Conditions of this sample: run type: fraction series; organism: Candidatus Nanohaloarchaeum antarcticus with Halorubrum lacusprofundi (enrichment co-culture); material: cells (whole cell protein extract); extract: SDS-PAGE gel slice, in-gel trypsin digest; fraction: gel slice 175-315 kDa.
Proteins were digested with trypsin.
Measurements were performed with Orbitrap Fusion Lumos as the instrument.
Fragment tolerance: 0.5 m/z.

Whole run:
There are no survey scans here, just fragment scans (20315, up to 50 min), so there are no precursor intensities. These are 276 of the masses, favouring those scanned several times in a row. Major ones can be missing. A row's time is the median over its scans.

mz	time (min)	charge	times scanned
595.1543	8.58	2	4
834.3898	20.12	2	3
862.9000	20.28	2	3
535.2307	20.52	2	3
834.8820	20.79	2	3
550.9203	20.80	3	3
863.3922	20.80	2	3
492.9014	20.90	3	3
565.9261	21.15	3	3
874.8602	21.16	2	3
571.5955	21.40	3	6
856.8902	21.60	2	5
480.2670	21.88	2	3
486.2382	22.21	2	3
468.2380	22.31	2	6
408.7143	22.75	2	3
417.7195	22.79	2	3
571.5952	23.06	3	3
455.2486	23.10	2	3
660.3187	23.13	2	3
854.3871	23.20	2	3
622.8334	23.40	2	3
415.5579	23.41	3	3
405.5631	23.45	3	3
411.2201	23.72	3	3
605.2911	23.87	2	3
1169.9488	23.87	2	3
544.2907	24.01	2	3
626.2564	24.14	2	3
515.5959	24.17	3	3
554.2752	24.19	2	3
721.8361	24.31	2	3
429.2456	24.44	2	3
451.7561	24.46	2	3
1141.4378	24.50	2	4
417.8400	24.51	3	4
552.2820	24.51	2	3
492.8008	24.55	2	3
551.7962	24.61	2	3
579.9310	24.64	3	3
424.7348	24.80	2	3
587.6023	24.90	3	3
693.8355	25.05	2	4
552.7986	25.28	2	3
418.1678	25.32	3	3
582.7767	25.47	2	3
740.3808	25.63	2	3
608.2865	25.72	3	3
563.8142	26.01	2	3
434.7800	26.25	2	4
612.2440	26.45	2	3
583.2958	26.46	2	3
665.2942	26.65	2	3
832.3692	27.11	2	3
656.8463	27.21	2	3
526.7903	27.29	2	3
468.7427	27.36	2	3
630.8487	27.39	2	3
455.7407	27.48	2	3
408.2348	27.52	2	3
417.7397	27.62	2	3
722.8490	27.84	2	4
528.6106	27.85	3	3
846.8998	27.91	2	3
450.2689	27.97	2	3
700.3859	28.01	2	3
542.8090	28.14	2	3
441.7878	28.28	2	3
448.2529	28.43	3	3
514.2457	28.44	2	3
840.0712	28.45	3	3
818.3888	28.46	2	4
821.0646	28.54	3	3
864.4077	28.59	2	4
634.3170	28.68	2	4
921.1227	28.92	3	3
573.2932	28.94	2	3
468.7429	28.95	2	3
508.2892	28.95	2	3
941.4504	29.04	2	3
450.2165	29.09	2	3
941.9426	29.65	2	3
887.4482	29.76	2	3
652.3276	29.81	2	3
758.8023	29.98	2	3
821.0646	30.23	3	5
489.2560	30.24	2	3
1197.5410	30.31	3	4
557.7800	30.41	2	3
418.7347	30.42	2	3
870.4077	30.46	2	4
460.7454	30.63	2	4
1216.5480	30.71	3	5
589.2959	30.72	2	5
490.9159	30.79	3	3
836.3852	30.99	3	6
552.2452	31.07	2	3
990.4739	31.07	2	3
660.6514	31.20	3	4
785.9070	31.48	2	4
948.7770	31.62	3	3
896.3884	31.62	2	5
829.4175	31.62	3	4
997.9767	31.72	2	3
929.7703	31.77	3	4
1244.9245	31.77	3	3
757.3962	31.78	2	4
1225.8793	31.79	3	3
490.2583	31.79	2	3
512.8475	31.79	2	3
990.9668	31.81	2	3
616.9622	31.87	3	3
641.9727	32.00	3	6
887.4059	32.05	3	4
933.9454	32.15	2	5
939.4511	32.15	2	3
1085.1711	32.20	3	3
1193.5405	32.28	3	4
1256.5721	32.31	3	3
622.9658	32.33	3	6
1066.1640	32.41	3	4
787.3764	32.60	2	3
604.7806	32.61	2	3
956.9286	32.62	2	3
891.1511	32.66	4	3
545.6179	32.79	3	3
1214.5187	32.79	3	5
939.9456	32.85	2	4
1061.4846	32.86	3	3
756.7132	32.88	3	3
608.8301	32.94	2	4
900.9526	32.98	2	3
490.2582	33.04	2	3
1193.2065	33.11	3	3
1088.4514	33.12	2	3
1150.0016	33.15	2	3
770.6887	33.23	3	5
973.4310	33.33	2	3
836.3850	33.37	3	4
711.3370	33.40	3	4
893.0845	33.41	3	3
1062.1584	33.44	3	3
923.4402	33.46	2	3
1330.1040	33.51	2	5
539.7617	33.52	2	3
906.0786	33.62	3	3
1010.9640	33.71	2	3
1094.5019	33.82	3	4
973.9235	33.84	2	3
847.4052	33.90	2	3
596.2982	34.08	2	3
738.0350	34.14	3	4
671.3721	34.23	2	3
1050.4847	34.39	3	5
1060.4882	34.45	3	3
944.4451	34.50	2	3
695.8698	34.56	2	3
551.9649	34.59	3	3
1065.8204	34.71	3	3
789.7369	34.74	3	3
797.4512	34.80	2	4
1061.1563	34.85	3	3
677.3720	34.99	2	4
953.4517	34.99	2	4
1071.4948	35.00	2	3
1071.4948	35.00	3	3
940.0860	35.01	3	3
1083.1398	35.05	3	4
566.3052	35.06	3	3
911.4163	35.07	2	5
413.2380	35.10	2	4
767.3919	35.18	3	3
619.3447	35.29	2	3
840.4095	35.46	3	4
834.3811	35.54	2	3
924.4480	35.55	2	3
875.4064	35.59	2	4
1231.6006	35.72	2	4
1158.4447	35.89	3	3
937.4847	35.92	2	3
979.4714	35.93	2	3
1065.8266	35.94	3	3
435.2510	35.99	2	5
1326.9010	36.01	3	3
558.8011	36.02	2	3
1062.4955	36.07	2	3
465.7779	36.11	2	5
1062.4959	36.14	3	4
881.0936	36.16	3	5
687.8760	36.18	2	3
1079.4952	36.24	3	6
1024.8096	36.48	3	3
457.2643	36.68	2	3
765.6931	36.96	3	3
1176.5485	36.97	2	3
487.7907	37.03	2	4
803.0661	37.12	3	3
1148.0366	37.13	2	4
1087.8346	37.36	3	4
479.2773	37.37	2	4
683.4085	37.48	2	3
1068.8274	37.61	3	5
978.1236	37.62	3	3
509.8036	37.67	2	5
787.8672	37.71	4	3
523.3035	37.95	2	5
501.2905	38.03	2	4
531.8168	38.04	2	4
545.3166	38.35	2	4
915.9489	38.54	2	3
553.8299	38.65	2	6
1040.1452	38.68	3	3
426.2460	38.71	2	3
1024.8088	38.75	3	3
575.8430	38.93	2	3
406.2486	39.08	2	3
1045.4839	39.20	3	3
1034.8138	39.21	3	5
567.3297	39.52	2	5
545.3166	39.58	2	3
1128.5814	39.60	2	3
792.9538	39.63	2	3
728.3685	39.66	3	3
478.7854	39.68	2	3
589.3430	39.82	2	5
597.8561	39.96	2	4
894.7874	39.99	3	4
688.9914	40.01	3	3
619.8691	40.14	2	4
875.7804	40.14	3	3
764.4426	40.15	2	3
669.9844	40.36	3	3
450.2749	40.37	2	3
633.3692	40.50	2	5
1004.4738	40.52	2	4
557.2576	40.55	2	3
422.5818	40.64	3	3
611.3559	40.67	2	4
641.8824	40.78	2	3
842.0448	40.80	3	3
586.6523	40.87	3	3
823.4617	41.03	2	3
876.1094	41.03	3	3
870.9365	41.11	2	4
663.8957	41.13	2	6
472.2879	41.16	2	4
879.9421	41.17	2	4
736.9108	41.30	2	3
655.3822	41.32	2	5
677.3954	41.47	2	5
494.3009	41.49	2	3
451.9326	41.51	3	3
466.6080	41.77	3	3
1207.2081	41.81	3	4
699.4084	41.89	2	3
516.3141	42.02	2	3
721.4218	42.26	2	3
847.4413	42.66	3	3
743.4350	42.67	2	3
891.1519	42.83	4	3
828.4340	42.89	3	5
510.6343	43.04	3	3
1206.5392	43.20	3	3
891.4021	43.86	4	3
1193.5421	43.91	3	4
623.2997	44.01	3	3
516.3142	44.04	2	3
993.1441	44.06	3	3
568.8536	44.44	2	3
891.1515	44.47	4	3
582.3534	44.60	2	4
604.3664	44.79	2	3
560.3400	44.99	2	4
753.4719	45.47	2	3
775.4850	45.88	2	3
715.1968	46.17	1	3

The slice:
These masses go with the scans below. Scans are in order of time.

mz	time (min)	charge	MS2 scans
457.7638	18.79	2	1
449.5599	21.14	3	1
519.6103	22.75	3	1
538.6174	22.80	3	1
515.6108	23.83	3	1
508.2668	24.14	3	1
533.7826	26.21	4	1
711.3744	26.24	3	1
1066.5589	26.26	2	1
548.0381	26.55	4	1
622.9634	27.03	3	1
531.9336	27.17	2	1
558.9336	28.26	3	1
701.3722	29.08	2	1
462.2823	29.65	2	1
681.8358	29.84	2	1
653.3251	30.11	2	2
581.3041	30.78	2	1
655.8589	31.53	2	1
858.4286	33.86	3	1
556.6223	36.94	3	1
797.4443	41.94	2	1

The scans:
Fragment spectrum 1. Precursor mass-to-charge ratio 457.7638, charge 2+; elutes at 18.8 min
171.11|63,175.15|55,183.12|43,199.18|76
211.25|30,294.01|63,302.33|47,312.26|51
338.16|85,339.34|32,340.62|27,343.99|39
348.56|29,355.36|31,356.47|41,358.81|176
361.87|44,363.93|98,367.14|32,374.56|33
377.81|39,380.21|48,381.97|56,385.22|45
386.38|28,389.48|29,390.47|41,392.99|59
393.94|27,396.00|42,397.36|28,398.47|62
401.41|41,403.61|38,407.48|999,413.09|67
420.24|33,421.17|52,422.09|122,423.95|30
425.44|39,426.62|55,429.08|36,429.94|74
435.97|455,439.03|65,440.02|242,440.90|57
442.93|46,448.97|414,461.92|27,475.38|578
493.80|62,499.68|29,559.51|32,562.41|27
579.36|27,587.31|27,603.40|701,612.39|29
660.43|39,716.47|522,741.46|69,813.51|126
Leading candidate: TPIKHYR 99%
Fragment annotation: 171.11 is a2, 175.15 is y1, 199.18 is b2, 312.26 is b3, 338.16 is y2, 358.81 is y5²⁺, 407.48 is y6²⁺, 448.97 is parent-H2O²⁺, 475.38 is y3, 603.40 is y4, 716.47 is y5, 813.51 is y6

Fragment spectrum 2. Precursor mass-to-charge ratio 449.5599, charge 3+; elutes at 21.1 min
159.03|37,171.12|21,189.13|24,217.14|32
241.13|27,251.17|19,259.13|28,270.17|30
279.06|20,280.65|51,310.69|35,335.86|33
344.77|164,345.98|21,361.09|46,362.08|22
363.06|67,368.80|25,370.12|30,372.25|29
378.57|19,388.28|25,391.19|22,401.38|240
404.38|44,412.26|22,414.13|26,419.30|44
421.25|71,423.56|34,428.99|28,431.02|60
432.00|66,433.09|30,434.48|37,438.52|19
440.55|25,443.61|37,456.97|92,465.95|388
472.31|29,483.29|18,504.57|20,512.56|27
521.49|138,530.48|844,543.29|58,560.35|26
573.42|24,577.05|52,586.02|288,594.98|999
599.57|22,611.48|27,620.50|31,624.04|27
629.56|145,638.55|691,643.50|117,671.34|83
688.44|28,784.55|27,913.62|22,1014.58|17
Leading candidate: ASEEEIQATRGR 99%
Fragment annotation: 159.03 is b2, 270.17 is b3-H2O, 344.77 is y6²⁺, 388.28 is y3, 401.38 is y7²⁺, 456.97 is y8-H2O²⁺, 465.95 is y8²⁺, 521.49 is y9-H2O²⁺, 530.48 is y9²⁺, 560.35 is y5, 586.02 is y10-H2O²⁺, 594.98 is y10²⁺, 629.56 is y11-H2O²⁺, 638.55 is y11²⁺, 671.34 is y6-NH3, 688.44 is y6

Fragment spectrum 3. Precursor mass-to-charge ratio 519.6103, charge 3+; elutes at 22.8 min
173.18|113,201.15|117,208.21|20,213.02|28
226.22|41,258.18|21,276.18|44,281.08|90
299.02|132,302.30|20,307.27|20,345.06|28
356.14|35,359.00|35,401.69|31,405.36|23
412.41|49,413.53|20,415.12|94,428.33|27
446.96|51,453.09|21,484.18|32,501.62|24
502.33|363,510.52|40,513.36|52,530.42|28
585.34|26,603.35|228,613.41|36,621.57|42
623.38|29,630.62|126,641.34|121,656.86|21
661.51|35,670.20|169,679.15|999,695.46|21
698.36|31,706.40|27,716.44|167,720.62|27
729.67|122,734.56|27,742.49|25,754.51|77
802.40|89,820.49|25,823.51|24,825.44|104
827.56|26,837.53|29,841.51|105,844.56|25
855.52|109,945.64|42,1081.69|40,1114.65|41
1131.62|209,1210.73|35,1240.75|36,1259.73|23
Leading candidate: VTPKGETQLTPEEK 99%
Fragment annotation: 173.18 is a2, 201.15 is b2, 258.18 is y2-H2O, 276.18 is y2, 405.36 is y3, 502.33 is y4, 585.34 is y5-H2O, 603.35 is y5, 630.62 is y11²⁺, 641.34 is b12²⁺, 679.15 is y12²⁺, 695.46 is b7-H2O, 698.36 is y6-H2O, 716.44 is y6, 729.67 is y13²⁺, 823.51 is b8-H2O, 841.51 is b8, 844.56 is y7, 945.64 is y8, 1131.62 is y10, 1259.73 is y11

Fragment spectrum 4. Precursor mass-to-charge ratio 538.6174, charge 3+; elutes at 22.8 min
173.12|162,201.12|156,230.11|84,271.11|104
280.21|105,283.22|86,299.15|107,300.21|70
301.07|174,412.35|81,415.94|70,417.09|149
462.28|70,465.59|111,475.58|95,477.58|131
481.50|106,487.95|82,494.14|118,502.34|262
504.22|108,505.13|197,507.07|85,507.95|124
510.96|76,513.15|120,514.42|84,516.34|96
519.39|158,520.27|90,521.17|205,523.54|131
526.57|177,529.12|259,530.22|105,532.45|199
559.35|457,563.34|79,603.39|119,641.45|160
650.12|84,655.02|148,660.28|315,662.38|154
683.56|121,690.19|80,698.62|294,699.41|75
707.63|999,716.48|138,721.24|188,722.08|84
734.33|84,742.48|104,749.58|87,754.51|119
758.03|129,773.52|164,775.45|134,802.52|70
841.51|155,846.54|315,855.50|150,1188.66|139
Leading candidate: VTPKGETQLTPEE[Carbamidomethyl]K 50%; alternatively VTPKGETQLTPE[Carbamidomethyl]EK 25%; alternatively other 25%
Fragment annotation, assuming the first: 173.12 is a2, 201.12 is b2, 280.21 is b3-H2O or y4²⁺, 412.35 is b8-H2O²⁺, 462.28 is y3, 519.39 is b10-H2O²⁺, 559.35 is y4, 641.45 is b12²⁺, 660.28 is y5, 707.63 is y12²⁺, 734.33 is b13²⁺, 758.03 is y13²⁺, 773.52 is y6, 841.51 is b8, 1188.66 is y10

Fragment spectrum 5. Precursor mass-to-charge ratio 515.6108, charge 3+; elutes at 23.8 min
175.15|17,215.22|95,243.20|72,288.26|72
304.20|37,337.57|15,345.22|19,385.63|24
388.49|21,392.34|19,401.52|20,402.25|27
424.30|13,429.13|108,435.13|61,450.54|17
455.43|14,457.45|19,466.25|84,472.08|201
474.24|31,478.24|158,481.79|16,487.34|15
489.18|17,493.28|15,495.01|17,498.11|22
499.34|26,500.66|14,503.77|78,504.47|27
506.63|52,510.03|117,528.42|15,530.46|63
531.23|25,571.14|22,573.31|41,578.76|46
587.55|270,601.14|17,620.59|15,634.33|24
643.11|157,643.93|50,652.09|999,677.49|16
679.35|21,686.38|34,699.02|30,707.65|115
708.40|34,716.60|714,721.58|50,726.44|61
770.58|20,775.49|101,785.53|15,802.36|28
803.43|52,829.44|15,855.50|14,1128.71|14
Leading candidate: LEENKRPGFEVAR 99%
Fragment annotation: 215.22 is a2, 243.20 is b2, 385.63 is b6²⁺, 388.49 is y7²⁺, 429.13 is y11-H2O³⁺, 435.13 is y11³⁺, 466.25 is y8²⁺, 472.08 is y12-H2O³⁺, 474.24 is y4, 478.24 is y12³⁺, 510.03 is parent-H2O³⁺, 530.46 is y9²⁺, 587.55 is y10²⁺, 643.11 is y11-H2O²⁺, 652.09 is y11²⁺, 707.65 is y12-H2O²⁺, 716.60 is y12²⁺, 770.58 is b6, 775.49 is y7

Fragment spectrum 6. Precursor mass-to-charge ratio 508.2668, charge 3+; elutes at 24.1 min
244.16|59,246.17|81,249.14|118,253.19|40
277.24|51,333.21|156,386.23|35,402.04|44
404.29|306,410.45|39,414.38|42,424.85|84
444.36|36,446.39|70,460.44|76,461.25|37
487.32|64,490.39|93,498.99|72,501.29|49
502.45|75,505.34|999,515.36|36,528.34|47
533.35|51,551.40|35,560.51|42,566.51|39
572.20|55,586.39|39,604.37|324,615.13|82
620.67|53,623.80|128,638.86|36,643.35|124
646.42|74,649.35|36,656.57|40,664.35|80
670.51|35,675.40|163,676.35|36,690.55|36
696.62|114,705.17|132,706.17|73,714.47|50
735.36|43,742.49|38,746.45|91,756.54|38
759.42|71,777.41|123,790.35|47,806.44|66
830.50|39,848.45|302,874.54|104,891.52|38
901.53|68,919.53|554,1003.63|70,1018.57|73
Leading candidate: LYDKEGAAAVTATGR 99%
Fragment annotation: 249.14 is a2, 277.24 is b2, 333.21 is y3, 386.23 is y4-H2O, 404.29 is y4, 424.85 is b8²⁺, 460.44 is b9²⁺, 487.32 is y5-H2O, 505.34 is y5, 560.51 is b11²⁺, 566.51 is y12²⁺, 586.39 is y6-H2O, 604.37 is y6, 623.80 is y13²⁺, 646.42 is b13²⁺, 649.35 is b5, 675.40 is y7, 676.35 is y7 13C, 696.62 is y14-H2O²⁺, 705.17 is y14²⁺, 746.45 is y8, 759.42 is b7-H2O, 777.41 is b7, 848.45 is b8, 874.54 is y10, 919.53 is b9, 1003.63 is y11, 1018.57 is b10

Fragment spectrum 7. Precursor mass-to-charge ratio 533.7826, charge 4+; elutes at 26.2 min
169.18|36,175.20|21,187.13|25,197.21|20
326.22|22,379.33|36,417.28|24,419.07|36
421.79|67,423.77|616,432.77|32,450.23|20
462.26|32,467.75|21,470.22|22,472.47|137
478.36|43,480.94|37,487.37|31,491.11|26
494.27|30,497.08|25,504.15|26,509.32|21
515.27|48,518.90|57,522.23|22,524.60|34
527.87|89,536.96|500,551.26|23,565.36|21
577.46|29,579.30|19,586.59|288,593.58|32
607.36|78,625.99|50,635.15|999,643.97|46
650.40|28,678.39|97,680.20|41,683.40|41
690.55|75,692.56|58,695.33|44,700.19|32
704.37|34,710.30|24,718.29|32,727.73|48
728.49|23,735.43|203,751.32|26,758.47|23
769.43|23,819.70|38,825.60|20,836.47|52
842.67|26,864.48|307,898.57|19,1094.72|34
Leading candidate: LAHGVEAGEPVETPTVVRDR 99%
Fragment annotation: 175.20 is y1, 379.33 is b4, 421.79 is y7²⁺, 423.77 is y11³⁺, 432.77 is b9²⁺, 472.47 is y8²⁺ or b10-H2O²⁺, 478.36 is b5, 527.87 is y9-H2O²⁺, 536.96 is y9²⁺, 586.59 is y10²⁺, 607.36 is b6, 635.15 is y11²⁺, 678.39 is b7, 735.43 is b8, 842.67 is y7, 864.48 is b9

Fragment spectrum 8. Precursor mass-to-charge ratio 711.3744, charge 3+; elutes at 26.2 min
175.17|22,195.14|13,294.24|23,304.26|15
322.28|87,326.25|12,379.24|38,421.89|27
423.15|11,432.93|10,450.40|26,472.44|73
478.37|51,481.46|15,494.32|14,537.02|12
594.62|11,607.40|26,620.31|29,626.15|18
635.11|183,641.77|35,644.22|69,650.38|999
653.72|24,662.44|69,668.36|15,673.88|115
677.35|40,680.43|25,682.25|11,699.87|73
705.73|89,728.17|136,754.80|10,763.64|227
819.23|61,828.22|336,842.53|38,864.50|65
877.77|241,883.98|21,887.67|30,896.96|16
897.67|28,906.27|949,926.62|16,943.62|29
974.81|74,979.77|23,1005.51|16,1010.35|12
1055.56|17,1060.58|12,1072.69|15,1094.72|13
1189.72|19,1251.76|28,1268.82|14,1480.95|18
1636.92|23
Same neutral mass as scan 7, in a different charge state and at about the same time. The peaks in common include scan 7's b4, b5, b6, b9, y1, y7, y7²⁺ and y11²⁺.
Leading candidate: LAHGVEAGEPVETPTVVRDR 99%
Fragment annotation: 175.17 is y1, 294.24 is a3, 322.28 is b3, 379.24 is b4, 421.89 is y7²⁺, 450.40 is a5, 478.37 is b5, 607.40 is b6, 635.11 is y11²⁺, 650.38 is y18³⁺, 673.88 is y19³⁺, 705.73 is parent-H2O³⁺, 728.17 is y13²⁺, 763.64 is y14²⁺, 819.23 is y15-H2O²⁺, 828.22 is y15²⁺, 842.53 is y7, 864.50 is b9, 877.77 is y16²⁺, 906.27 is y17²⁺, 943.62 is y8, 974.81 is y18²⁺, 979.77 is b19²⁺, 1060.58 is b11, 1072.69 is y9, 1189.72 is b12, 1251.76 is y11-NH3, 1268.82 is y11, 1636.92 is y15-H2O

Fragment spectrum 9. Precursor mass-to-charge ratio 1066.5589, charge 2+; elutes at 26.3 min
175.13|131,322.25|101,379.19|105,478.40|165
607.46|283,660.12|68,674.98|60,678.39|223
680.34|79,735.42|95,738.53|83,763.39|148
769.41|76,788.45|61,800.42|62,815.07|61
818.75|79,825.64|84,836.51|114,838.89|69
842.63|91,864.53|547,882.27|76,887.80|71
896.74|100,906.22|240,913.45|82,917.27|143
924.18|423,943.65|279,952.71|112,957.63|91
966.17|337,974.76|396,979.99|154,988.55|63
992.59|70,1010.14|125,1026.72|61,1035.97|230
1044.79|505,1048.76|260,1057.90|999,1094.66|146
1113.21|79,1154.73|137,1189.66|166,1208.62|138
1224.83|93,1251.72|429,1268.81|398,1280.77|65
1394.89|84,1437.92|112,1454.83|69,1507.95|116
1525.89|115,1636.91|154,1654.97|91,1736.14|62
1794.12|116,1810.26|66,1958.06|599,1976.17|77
The same neutral mass as scan 8, in a different charge state and at about the same time. The peaks in common include scan 8's b12, y1, y7, y8, y11, y14²⁺, y17²⁺ and y18²⁺.
Leading candidate: LAHGVEAGEPVETPTVVRDR 99%
Fragment annotation: 175.13 is y1, 322.25 is b3, 379.19 is b4, 478.40 is b5, 607.46 is b6, 678.39 is b7, 735.42 is b8, 763.39 is y14²⁺, 825.64 is y7-NH3, 836.51 is a9, 842.63 is y7, 864.53 is b9, 906.22 is y17²⁺, 943.65 is y8, 974.76 is y18²⁺, 1010.14 is y19²⁺, 1057.90 is parent-H2O²⁺, 1154.73 is y10-NH3, 1189.66 is b12, 1251.72 is y11-NH3, 1268.81 is y11, 1437.92 is y13-NH3, 1454.83 is y13, 1507.95 is y14-H2O, 1525.89 is y14, 1636.91 is y15-H2O, 1654.97 is y15, 1736.14 is y16-H2O, 1958.06 is b19

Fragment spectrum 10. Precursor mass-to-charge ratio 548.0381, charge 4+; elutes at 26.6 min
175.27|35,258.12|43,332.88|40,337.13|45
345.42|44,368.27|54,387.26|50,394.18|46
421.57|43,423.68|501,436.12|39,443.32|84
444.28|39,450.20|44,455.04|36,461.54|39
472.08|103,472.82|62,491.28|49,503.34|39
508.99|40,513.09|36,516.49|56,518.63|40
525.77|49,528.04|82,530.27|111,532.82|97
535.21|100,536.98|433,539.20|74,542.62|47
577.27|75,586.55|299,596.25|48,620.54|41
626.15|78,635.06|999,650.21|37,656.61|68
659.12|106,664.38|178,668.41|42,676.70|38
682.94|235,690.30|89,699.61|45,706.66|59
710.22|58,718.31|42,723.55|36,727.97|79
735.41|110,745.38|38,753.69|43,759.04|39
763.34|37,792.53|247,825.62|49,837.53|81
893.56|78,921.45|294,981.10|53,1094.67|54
Leading candidate: [Carbamidomethyl]-LAHGVEAGEPVETPTVVRDR 35%; alternatively LAH[Carbamidomethyl]GVEAGEPVETPTVVRDR 35%; alternatively other 30%
Fragment annotation, assuming the first: 175.27 is y1, 423.68 is y11³⁺, 535.21 is b5, 536.98 is y9²⁺, 586.55 is y10²⁺, 635.06 is y11²⁺, 664.38 is b6, 690.30 is y12-H2O²⁺, 699.61 is y12²⁺, 727.97 is y13²⁺, 735.41 is b7, 745.38 is y6, 763.34 is y14²⁺, 792.53 is b8, 921.45 is b9

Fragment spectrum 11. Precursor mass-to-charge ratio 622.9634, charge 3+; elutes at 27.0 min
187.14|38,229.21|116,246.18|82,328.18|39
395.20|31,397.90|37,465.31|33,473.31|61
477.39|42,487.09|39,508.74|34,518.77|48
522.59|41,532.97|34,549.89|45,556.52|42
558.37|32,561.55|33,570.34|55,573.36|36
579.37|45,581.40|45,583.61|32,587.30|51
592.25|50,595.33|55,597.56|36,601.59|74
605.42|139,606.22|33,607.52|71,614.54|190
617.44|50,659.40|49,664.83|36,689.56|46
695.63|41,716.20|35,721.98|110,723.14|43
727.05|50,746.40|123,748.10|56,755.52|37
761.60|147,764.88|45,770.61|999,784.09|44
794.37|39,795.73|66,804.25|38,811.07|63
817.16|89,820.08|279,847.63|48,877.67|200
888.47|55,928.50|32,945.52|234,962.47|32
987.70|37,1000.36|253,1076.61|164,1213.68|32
Leading candidate: IDVPNDHMGAASGEIQGR 99%
Fragment annotation: 229.21 is b2, 328.18 is b3, 607.52 is y12²⁺, 659.40 is y6, 664.83 is y13²⁺, 721.98 is y14²⁺, 746.40 is y7, 761.60 is y15-H2O²⁺, 770.61 is y15²⁺, 820.08 is y16²⁺, 877.67 is y17²⁺, 888.47 is y9, 928.50 is y10-NH3, 945.52 is y10, 962.47 is b9-NH3, 1076.61 is y11, 1213.68 is y12

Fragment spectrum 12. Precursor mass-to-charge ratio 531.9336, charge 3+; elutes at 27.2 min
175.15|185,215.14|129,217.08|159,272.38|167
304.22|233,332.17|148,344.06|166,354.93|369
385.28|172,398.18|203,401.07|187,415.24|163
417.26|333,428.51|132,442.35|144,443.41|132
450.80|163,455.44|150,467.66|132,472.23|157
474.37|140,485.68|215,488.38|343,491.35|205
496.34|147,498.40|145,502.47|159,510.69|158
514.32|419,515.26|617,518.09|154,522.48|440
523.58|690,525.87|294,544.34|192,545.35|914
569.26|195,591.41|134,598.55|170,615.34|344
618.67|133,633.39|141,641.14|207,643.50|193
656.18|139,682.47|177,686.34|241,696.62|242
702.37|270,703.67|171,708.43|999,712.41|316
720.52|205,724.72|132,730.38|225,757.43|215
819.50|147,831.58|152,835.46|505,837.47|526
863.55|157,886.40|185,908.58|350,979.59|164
Leading candidate: TSGVQAAAAEYGGVNAK 99%
Fragment annotation: 332.17 is y3, 354.93 is y7²⁺, 488.38 is y5, 544.34 is b6, 545.35 is y6, 615.34 is b7, 686.34 is b8, 703.67 is y15²⁺, 708.43 is y7, 757.43 is b9, 837.47 is y8, 886.40 is b10, 908.58 is y9, 979.59 is y10

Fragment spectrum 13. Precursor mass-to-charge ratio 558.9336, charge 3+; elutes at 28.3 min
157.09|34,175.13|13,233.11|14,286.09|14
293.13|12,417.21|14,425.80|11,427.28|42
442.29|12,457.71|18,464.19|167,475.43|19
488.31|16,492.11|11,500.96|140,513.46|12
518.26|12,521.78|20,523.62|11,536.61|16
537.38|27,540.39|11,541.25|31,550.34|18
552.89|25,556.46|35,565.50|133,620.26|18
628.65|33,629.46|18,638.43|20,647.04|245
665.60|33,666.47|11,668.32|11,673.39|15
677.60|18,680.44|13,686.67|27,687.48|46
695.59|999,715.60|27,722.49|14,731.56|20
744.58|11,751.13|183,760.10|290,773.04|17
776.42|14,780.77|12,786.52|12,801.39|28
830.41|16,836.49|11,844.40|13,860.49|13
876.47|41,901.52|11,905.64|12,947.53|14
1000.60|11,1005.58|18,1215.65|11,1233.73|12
Leading candidate: GVEPYEFNTYGSRR 99%
Fragment annotation: 427.28 is y7²⁺, 464.19 is y11³⁺, 500.96 is y8²⁺, 556.46 is y9-H2O²⁺, 565.50 is y9²⁺, 638.43 is y5, 647.04 is y10²⁺, 695.59 is y11²⁺, 751.13 is b13²⁺ or y12-H2O²⁺, 760.10 is y12²⁺

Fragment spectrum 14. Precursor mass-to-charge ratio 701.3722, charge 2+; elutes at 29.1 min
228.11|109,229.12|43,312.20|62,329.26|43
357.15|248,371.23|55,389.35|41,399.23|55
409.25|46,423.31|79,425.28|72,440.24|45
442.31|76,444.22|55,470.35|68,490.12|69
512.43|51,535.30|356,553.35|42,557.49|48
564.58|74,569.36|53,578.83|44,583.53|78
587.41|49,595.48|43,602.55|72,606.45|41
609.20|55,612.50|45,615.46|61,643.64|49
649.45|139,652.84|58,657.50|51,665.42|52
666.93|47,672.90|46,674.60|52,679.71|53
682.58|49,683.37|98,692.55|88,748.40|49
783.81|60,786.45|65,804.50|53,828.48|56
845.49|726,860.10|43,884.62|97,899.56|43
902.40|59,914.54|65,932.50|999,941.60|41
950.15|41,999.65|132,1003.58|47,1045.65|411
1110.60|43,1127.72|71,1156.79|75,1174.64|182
Leading candidate: AGVEISPVNPQYK 98%
Fragment annotation: 228.11 is b3, 329.26 is a4, 357.15 is b4, 442.31 is a5, 470.35 is b5, 535.30 is y4, 649.45 is y5, 692.55 is parent-H2O²⁺, 748.40 is y6, 828.48 is y7-NH3, 845.49 is y7, 914.54 is y8-H2O, 932.50 is y8, 1045.65 is y9, 1174.64 is y10

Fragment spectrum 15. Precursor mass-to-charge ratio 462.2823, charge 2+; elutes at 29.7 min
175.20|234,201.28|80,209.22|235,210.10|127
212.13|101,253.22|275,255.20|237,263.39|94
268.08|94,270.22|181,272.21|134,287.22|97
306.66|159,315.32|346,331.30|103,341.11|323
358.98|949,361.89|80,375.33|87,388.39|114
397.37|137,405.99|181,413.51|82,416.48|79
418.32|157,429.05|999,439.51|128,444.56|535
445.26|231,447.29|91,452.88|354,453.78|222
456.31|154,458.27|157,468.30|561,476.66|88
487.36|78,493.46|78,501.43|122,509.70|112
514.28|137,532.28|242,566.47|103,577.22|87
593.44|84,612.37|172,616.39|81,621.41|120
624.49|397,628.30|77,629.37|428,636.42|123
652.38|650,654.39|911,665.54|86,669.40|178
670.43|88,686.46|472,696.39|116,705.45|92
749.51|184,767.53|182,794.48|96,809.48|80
Leading candidate: LRWPVPR 75%; alternatively other 25%
Fragment annotation: 175.20 is y1, 253.22 is b2-NH3, 255.20 is y2-NH3, 270.22 is b2, 272.21 is y2, 405.99 is y6²⁺, 456.31 is b3, 468.30 is y4, 652.38 is b5, 654.39 is y5, 749.51 is b6

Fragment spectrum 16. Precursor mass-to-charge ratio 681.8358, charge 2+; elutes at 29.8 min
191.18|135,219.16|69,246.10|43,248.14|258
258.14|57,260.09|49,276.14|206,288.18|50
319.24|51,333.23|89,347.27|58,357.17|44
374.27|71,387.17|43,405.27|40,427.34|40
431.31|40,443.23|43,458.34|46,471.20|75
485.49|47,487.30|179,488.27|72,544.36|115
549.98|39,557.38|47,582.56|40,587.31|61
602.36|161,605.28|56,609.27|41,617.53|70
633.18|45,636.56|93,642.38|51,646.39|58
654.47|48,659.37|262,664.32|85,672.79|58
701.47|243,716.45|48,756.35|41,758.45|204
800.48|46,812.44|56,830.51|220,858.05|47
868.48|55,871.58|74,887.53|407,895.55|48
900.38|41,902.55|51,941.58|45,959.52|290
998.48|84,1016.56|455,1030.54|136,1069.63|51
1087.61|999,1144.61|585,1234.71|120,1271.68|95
Leading candidate: AFGAEEVD[Carbamidomethyl]LQAR 70%; alternatively other 30%
Fragment annotation: 191.18 is a2, 219.16 is b2, 246.10 is y2, 248.14 is a3, 258.14 is b3-H2O, 276.14 is b3, 319.24 is a4, 347.27 is b4, 357.17 is y3-NH3, 374.27 is y3, 458.34 is b5-H2O, 487.30 is y4, 488.27 is y4 13C, 544.36 is y9²⁺, 587.31 is b6-H2O, 605.28 is b6, 642.38 is y5-NH3, 646.39 is y11²⁺, 659.37 is y5, 758.45 is y6, 887.53 is y7, 998.48 is y8-H2O, 1016.56 is y8, 1069.63 is y9-H2O, 1087.61 is y9, 1144.61 is y10

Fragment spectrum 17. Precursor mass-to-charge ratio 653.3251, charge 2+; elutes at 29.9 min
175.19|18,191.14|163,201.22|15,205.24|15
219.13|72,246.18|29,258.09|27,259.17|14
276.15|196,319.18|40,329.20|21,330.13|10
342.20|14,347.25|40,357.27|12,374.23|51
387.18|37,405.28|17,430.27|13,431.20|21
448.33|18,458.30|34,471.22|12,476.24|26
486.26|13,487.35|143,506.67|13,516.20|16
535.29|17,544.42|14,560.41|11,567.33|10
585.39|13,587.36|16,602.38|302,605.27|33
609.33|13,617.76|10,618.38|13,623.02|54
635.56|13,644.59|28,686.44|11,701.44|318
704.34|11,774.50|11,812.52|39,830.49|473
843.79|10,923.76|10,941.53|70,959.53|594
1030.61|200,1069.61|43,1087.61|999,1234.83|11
Leading candidate: AFGAEEVDLQAR 99%
Fragment annotation: 175.19 is y1, 191.14 is a2, 219.13 is b2, 246.18 is y2, 258.09 is b3-H2O, 276.15 is b3, 319.18 is a4, 329.20 is b4-H2O, 347.25 is b4, 374.23 is y3, 458.30 is b5-H2O, 476.24 is b5, 487.35 is y4, 602.38 is y5, 605.27 is b6, 644.59 is parent-H2O²⁺, 701.44 is y6, 704.34 is b7, 812.52 is y7-H2O, 830.49 is y7, 941.53 is y8-H2O, 959.53 is y8, 1030.61 is y9, 1069.61 is y10-H2O, 1087.61 is y10

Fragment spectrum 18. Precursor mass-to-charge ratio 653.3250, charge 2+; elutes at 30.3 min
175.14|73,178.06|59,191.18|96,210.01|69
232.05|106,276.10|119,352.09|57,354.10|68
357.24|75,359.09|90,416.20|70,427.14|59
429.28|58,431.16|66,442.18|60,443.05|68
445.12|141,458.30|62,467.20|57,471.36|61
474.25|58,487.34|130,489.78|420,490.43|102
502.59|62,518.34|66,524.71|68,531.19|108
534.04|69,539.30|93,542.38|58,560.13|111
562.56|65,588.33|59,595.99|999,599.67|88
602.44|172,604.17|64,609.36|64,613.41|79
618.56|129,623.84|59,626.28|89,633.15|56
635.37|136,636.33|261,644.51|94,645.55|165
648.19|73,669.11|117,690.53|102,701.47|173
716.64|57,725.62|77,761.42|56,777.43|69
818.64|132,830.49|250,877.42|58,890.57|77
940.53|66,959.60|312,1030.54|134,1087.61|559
The same precursor as scan 17 and at about the same time. Recurring here: scan 17's y1, y4, y5, y6, y7, y8, y9 and y10.
Leading candidate: AFGAEEVDLQAR 99%
Fragment annotation: 175.14 is y1, 191.18 is a2, 276.10 is b3, 357.24 is y3-NH3, 458.30 is b5-H2O, 487.34 is y4, 602.44 is y5, 644.51 is parent-H2O²⁺, 701.47 is y6, 830.49 is y7, 959.60 is y8, 1030.54 is y9, 1087.61 is y10

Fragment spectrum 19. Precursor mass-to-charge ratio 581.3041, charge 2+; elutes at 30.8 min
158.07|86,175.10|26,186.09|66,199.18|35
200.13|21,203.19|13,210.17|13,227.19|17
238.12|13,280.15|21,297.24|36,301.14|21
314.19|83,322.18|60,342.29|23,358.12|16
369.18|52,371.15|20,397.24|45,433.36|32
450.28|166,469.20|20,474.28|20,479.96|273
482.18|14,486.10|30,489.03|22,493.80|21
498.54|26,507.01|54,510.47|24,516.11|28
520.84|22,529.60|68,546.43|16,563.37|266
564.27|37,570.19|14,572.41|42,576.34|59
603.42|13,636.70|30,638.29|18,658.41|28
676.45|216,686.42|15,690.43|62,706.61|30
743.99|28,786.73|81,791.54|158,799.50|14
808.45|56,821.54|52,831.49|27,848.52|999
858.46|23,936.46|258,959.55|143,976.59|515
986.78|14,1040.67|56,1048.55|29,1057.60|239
Leading candidate: NAQGDIIQFR 99%
Fragment annotation: 158.07 is a2 or y1-NH3, 175.10 is y1, 186.09 is b2, 297.24 is b3-NH3, 314.19 is b3, 322.18 is y2, 450.28 is y3, 469.20 is b5-NH3, 479.96 is y8-H2O²⁺, 486.10 is b5, 563.37 is y4, 564.27 is y4 13C, 572.41 is parent-H2O²⁺, 658.41 is y5-H2O, 676.45 is y5, 791.54 is y6, 831.49 is y7-NH3, 848.52 is y7, 959.55 is y8-NH3 or a9, 976.59 is y8

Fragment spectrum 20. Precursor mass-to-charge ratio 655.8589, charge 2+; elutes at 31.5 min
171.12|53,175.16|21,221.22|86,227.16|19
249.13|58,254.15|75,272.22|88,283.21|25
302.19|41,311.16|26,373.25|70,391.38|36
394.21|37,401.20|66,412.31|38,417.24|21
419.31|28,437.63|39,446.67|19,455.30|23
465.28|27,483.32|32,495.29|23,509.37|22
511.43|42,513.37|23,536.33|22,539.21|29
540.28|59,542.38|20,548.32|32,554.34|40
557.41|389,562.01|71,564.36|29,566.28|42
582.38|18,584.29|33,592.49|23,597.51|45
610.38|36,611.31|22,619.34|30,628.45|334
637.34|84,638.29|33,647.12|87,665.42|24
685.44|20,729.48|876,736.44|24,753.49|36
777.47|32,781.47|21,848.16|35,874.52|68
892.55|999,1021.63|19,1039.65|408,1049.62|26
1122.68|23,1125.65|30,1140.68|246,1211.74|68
Leading candidate: VATFYTAPTAIR 99%
Fragment annotation: 171.12 is b2, 175.16 is y1, 254.15 is b3-H2O, 272.22 is b3, 391.38 is a4, 401.20 is b4-H2O, 419.31 is b4, 540.28 is y5-NH3, 554.34 is a5, 557.41 is y5, 564.36 is b5-H2O, 582.38 is b5, 610.38 is y6-H2O, 628.45 is y6, 647.12 is parent-H2O²⁺, 665.42 is b6-H2O, 729.48 is y7, 736.44 is b7-H2O, 874.52 is y8-H2O, 892.55 is y8, 1021.63 is y9-H2O, 1039.65 is y9, 1122.68 is y10-H2O, 1140.68 is y10, 1211.74 is y11

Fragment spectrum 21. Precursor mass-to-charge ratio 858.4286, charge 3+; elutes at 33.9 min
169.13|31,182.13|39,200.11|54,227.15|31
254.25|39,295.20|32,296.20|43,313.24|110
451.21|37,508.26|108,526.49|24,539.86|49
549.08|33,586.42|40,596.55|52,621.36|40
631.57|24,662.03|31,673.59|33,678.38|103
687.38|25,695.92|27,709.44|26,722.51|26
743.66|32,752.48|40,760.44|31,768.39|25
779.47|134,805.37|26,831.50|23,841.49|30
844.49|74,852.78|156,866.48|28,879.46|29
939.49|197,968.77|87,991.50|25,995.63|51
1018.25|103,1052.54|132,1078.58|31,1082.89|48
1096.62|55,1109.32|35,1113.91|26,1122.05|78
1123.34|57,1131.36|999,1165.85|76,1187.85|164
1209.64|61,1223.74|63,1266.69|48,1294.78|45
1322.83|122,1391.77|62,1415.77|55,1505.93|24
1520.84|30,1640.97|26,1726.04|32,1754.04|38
Leading candidate: QALPEVGRTPEETLLC[Carbamidomethyl]TGIGC[Carbamidomethyl]SGK 99%
Fragment annotation: 182.13 is b2-H2O, 200.11 is b2, 295.20 is b3-H2O, 296.20 is b3-NH3, 313.24 is b3, 451.21 is y4, 508.26 is y5, 678.38 is y7, 695.92 is b13-H2O²⁺, 752.48 is b14-H2O²⁺, 779.47 is y8, 852.78 is parent-H2O³⁺, 939.49 is y9, 968.77 is y18²⁺ or b18-NH3²⁺, 1018.25 is y19²⁺, 1052.54 is y10, 1122.05 is y21-H2O²⁺, 1131.36 is y21²⁺, 1187.85 is y22²⁺, 1266.69 is y12, 1391.77 is b13-NH3

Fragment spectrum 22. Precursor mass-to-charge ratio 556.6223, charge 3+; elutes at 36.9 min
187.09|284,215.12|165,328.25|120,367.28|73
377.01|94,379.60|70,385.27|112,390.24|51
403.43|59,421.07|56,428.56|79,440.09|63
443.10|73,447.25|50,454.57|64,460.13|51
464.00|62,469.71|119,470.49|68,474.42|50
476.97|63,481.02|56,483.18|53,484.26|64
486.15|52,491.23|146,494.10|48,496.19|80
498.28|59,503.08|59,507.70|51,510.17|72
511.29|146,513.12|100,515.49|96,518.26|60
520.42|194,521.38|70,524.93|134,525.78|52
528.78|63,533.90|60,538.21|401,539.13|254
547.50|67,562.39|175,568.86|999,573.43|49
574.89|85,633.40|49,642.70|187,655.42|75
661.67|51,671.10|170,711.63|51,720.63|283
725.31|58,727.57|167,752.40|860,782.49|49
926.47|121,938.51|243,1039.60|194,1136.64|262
Leading candidate: DVLGFPTWPHETLR 99%
Fragment annotation: 187.09 is a2, 215.12 is b2, 328.25 is b3, 367.28 is b4-H2O, 377.01 is y6²⁺, 385.27 is b4, 469.71 is y7²⁺, 498.28 is b9-H2O²⁺, 511.29 is y8-H2O²⁺, 518.26 is y4, 520.42 is y8²⁺, 568.86 is y9²⁺, 633.40 is y10-H2O²⁺, 642.70 is y10²⁺, 655.42 is y5, 671.10 is y11²⁺, 727.57 is y12²⁺, 752.40 is y6, 938.51 is y7, 1039.60 is y8, 1136.64 is y9

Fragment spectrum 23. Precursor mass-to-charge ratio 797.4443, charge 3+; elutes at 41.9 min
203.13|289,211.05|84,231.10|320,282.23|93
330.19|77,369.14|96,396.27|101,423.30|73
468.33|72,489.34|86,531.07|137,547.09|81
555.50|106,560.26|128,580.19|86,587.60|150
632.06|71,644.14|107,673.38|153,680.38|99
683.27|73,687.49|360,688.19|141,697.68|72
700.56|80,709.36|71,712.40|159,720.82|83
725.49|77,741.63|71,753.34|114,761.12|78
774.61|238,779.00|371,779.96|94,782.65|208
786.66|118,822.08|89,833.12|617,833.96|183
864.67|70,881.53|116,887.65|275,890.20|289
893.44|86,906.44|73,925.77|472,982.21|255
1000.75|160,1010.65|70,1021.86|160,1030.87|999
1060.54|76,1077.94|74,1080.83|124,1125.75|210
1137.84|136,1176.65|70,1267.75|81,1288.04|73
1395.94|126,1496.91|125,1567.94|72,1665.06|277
Leading candidate: VMVPLANPATEEHLITLASAIAK via the M+1 peak 99%
Fragment annotation: 203.13 is a2, 231.10 is b2, 330.19 is b3, 423.30 is y12³⁺, 489.34 is y5, 673.38 is y7, 687.49 is y20³⁺, 720.82 is y21³⁺, 725.49 is b7, 774.61 is y8, 833.12 is y16²⁺, 887.65 is y9, 890.20 is y17²⁺, 925.77 is y18²⁺, 982.21 is y19²⁺, 1000.75 is y10, 1021.86 is y20-H2O²⁺ or b20-NH3²⁺, 1030.87 is y20²⁺, 1077.94 is b21-H2O²⁺, 1137.84 is y11, 1395.94 is y13, 1496.91 is y14, 1567.94 is y15, 1665.06 is y16

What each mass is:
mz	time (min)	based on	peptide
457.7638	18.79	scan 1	TPIKHYR
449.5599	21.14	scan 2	ASEEEIQATRGR
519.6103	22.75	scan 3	VTPKGETQLTPEEK
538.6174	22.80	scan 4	VTPKGETQLTPEE[Carbamidomethyl]K (only a guess)
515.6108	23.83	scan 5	LEENKRPGFEVAR
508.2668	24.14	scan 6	LYDKEGAAAVTATGR
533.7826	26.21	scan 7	LAHGVEAGEPVETPTVVRDR
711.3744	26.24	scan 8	LAHGVEAGEPVETPTVVRDR
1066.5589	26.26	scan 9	LAHGVEAGEPVETPTVVRDR
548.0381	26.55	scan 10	[Carbamidomethyl]-LAHGVEAGEPVETPTVVRDR (only a guess)
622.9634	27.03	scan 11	IDVPNDHMGAASGEIQGR
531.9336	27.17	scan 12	TSGVQAAAAEYGGVNAK
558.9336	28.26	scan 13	GVEPYEFNTYGSRR
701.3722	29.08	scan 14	AGVEISPVNPQYK
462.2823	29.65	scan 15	LRWPVPR (uncertain)
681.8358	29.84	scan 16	AFGAEEVD[Carbamidomethyl]LQAR (uncertain)
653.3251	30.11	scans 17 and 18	AFGAEEVDLQAR
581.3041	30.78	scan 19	NAQGDIIQFR
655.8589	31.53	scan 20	VATFYTAPTAIR
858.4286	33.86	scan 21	QALPEVGRTPEETLLC[Carbamidomethyl]TGIGC[Carbamidomethyl]SGK
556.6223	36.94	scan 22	DVLGFPTWPHETLR
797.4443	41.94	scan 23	VMVPLANPATEEHLITLASAIAK via the M+1 peak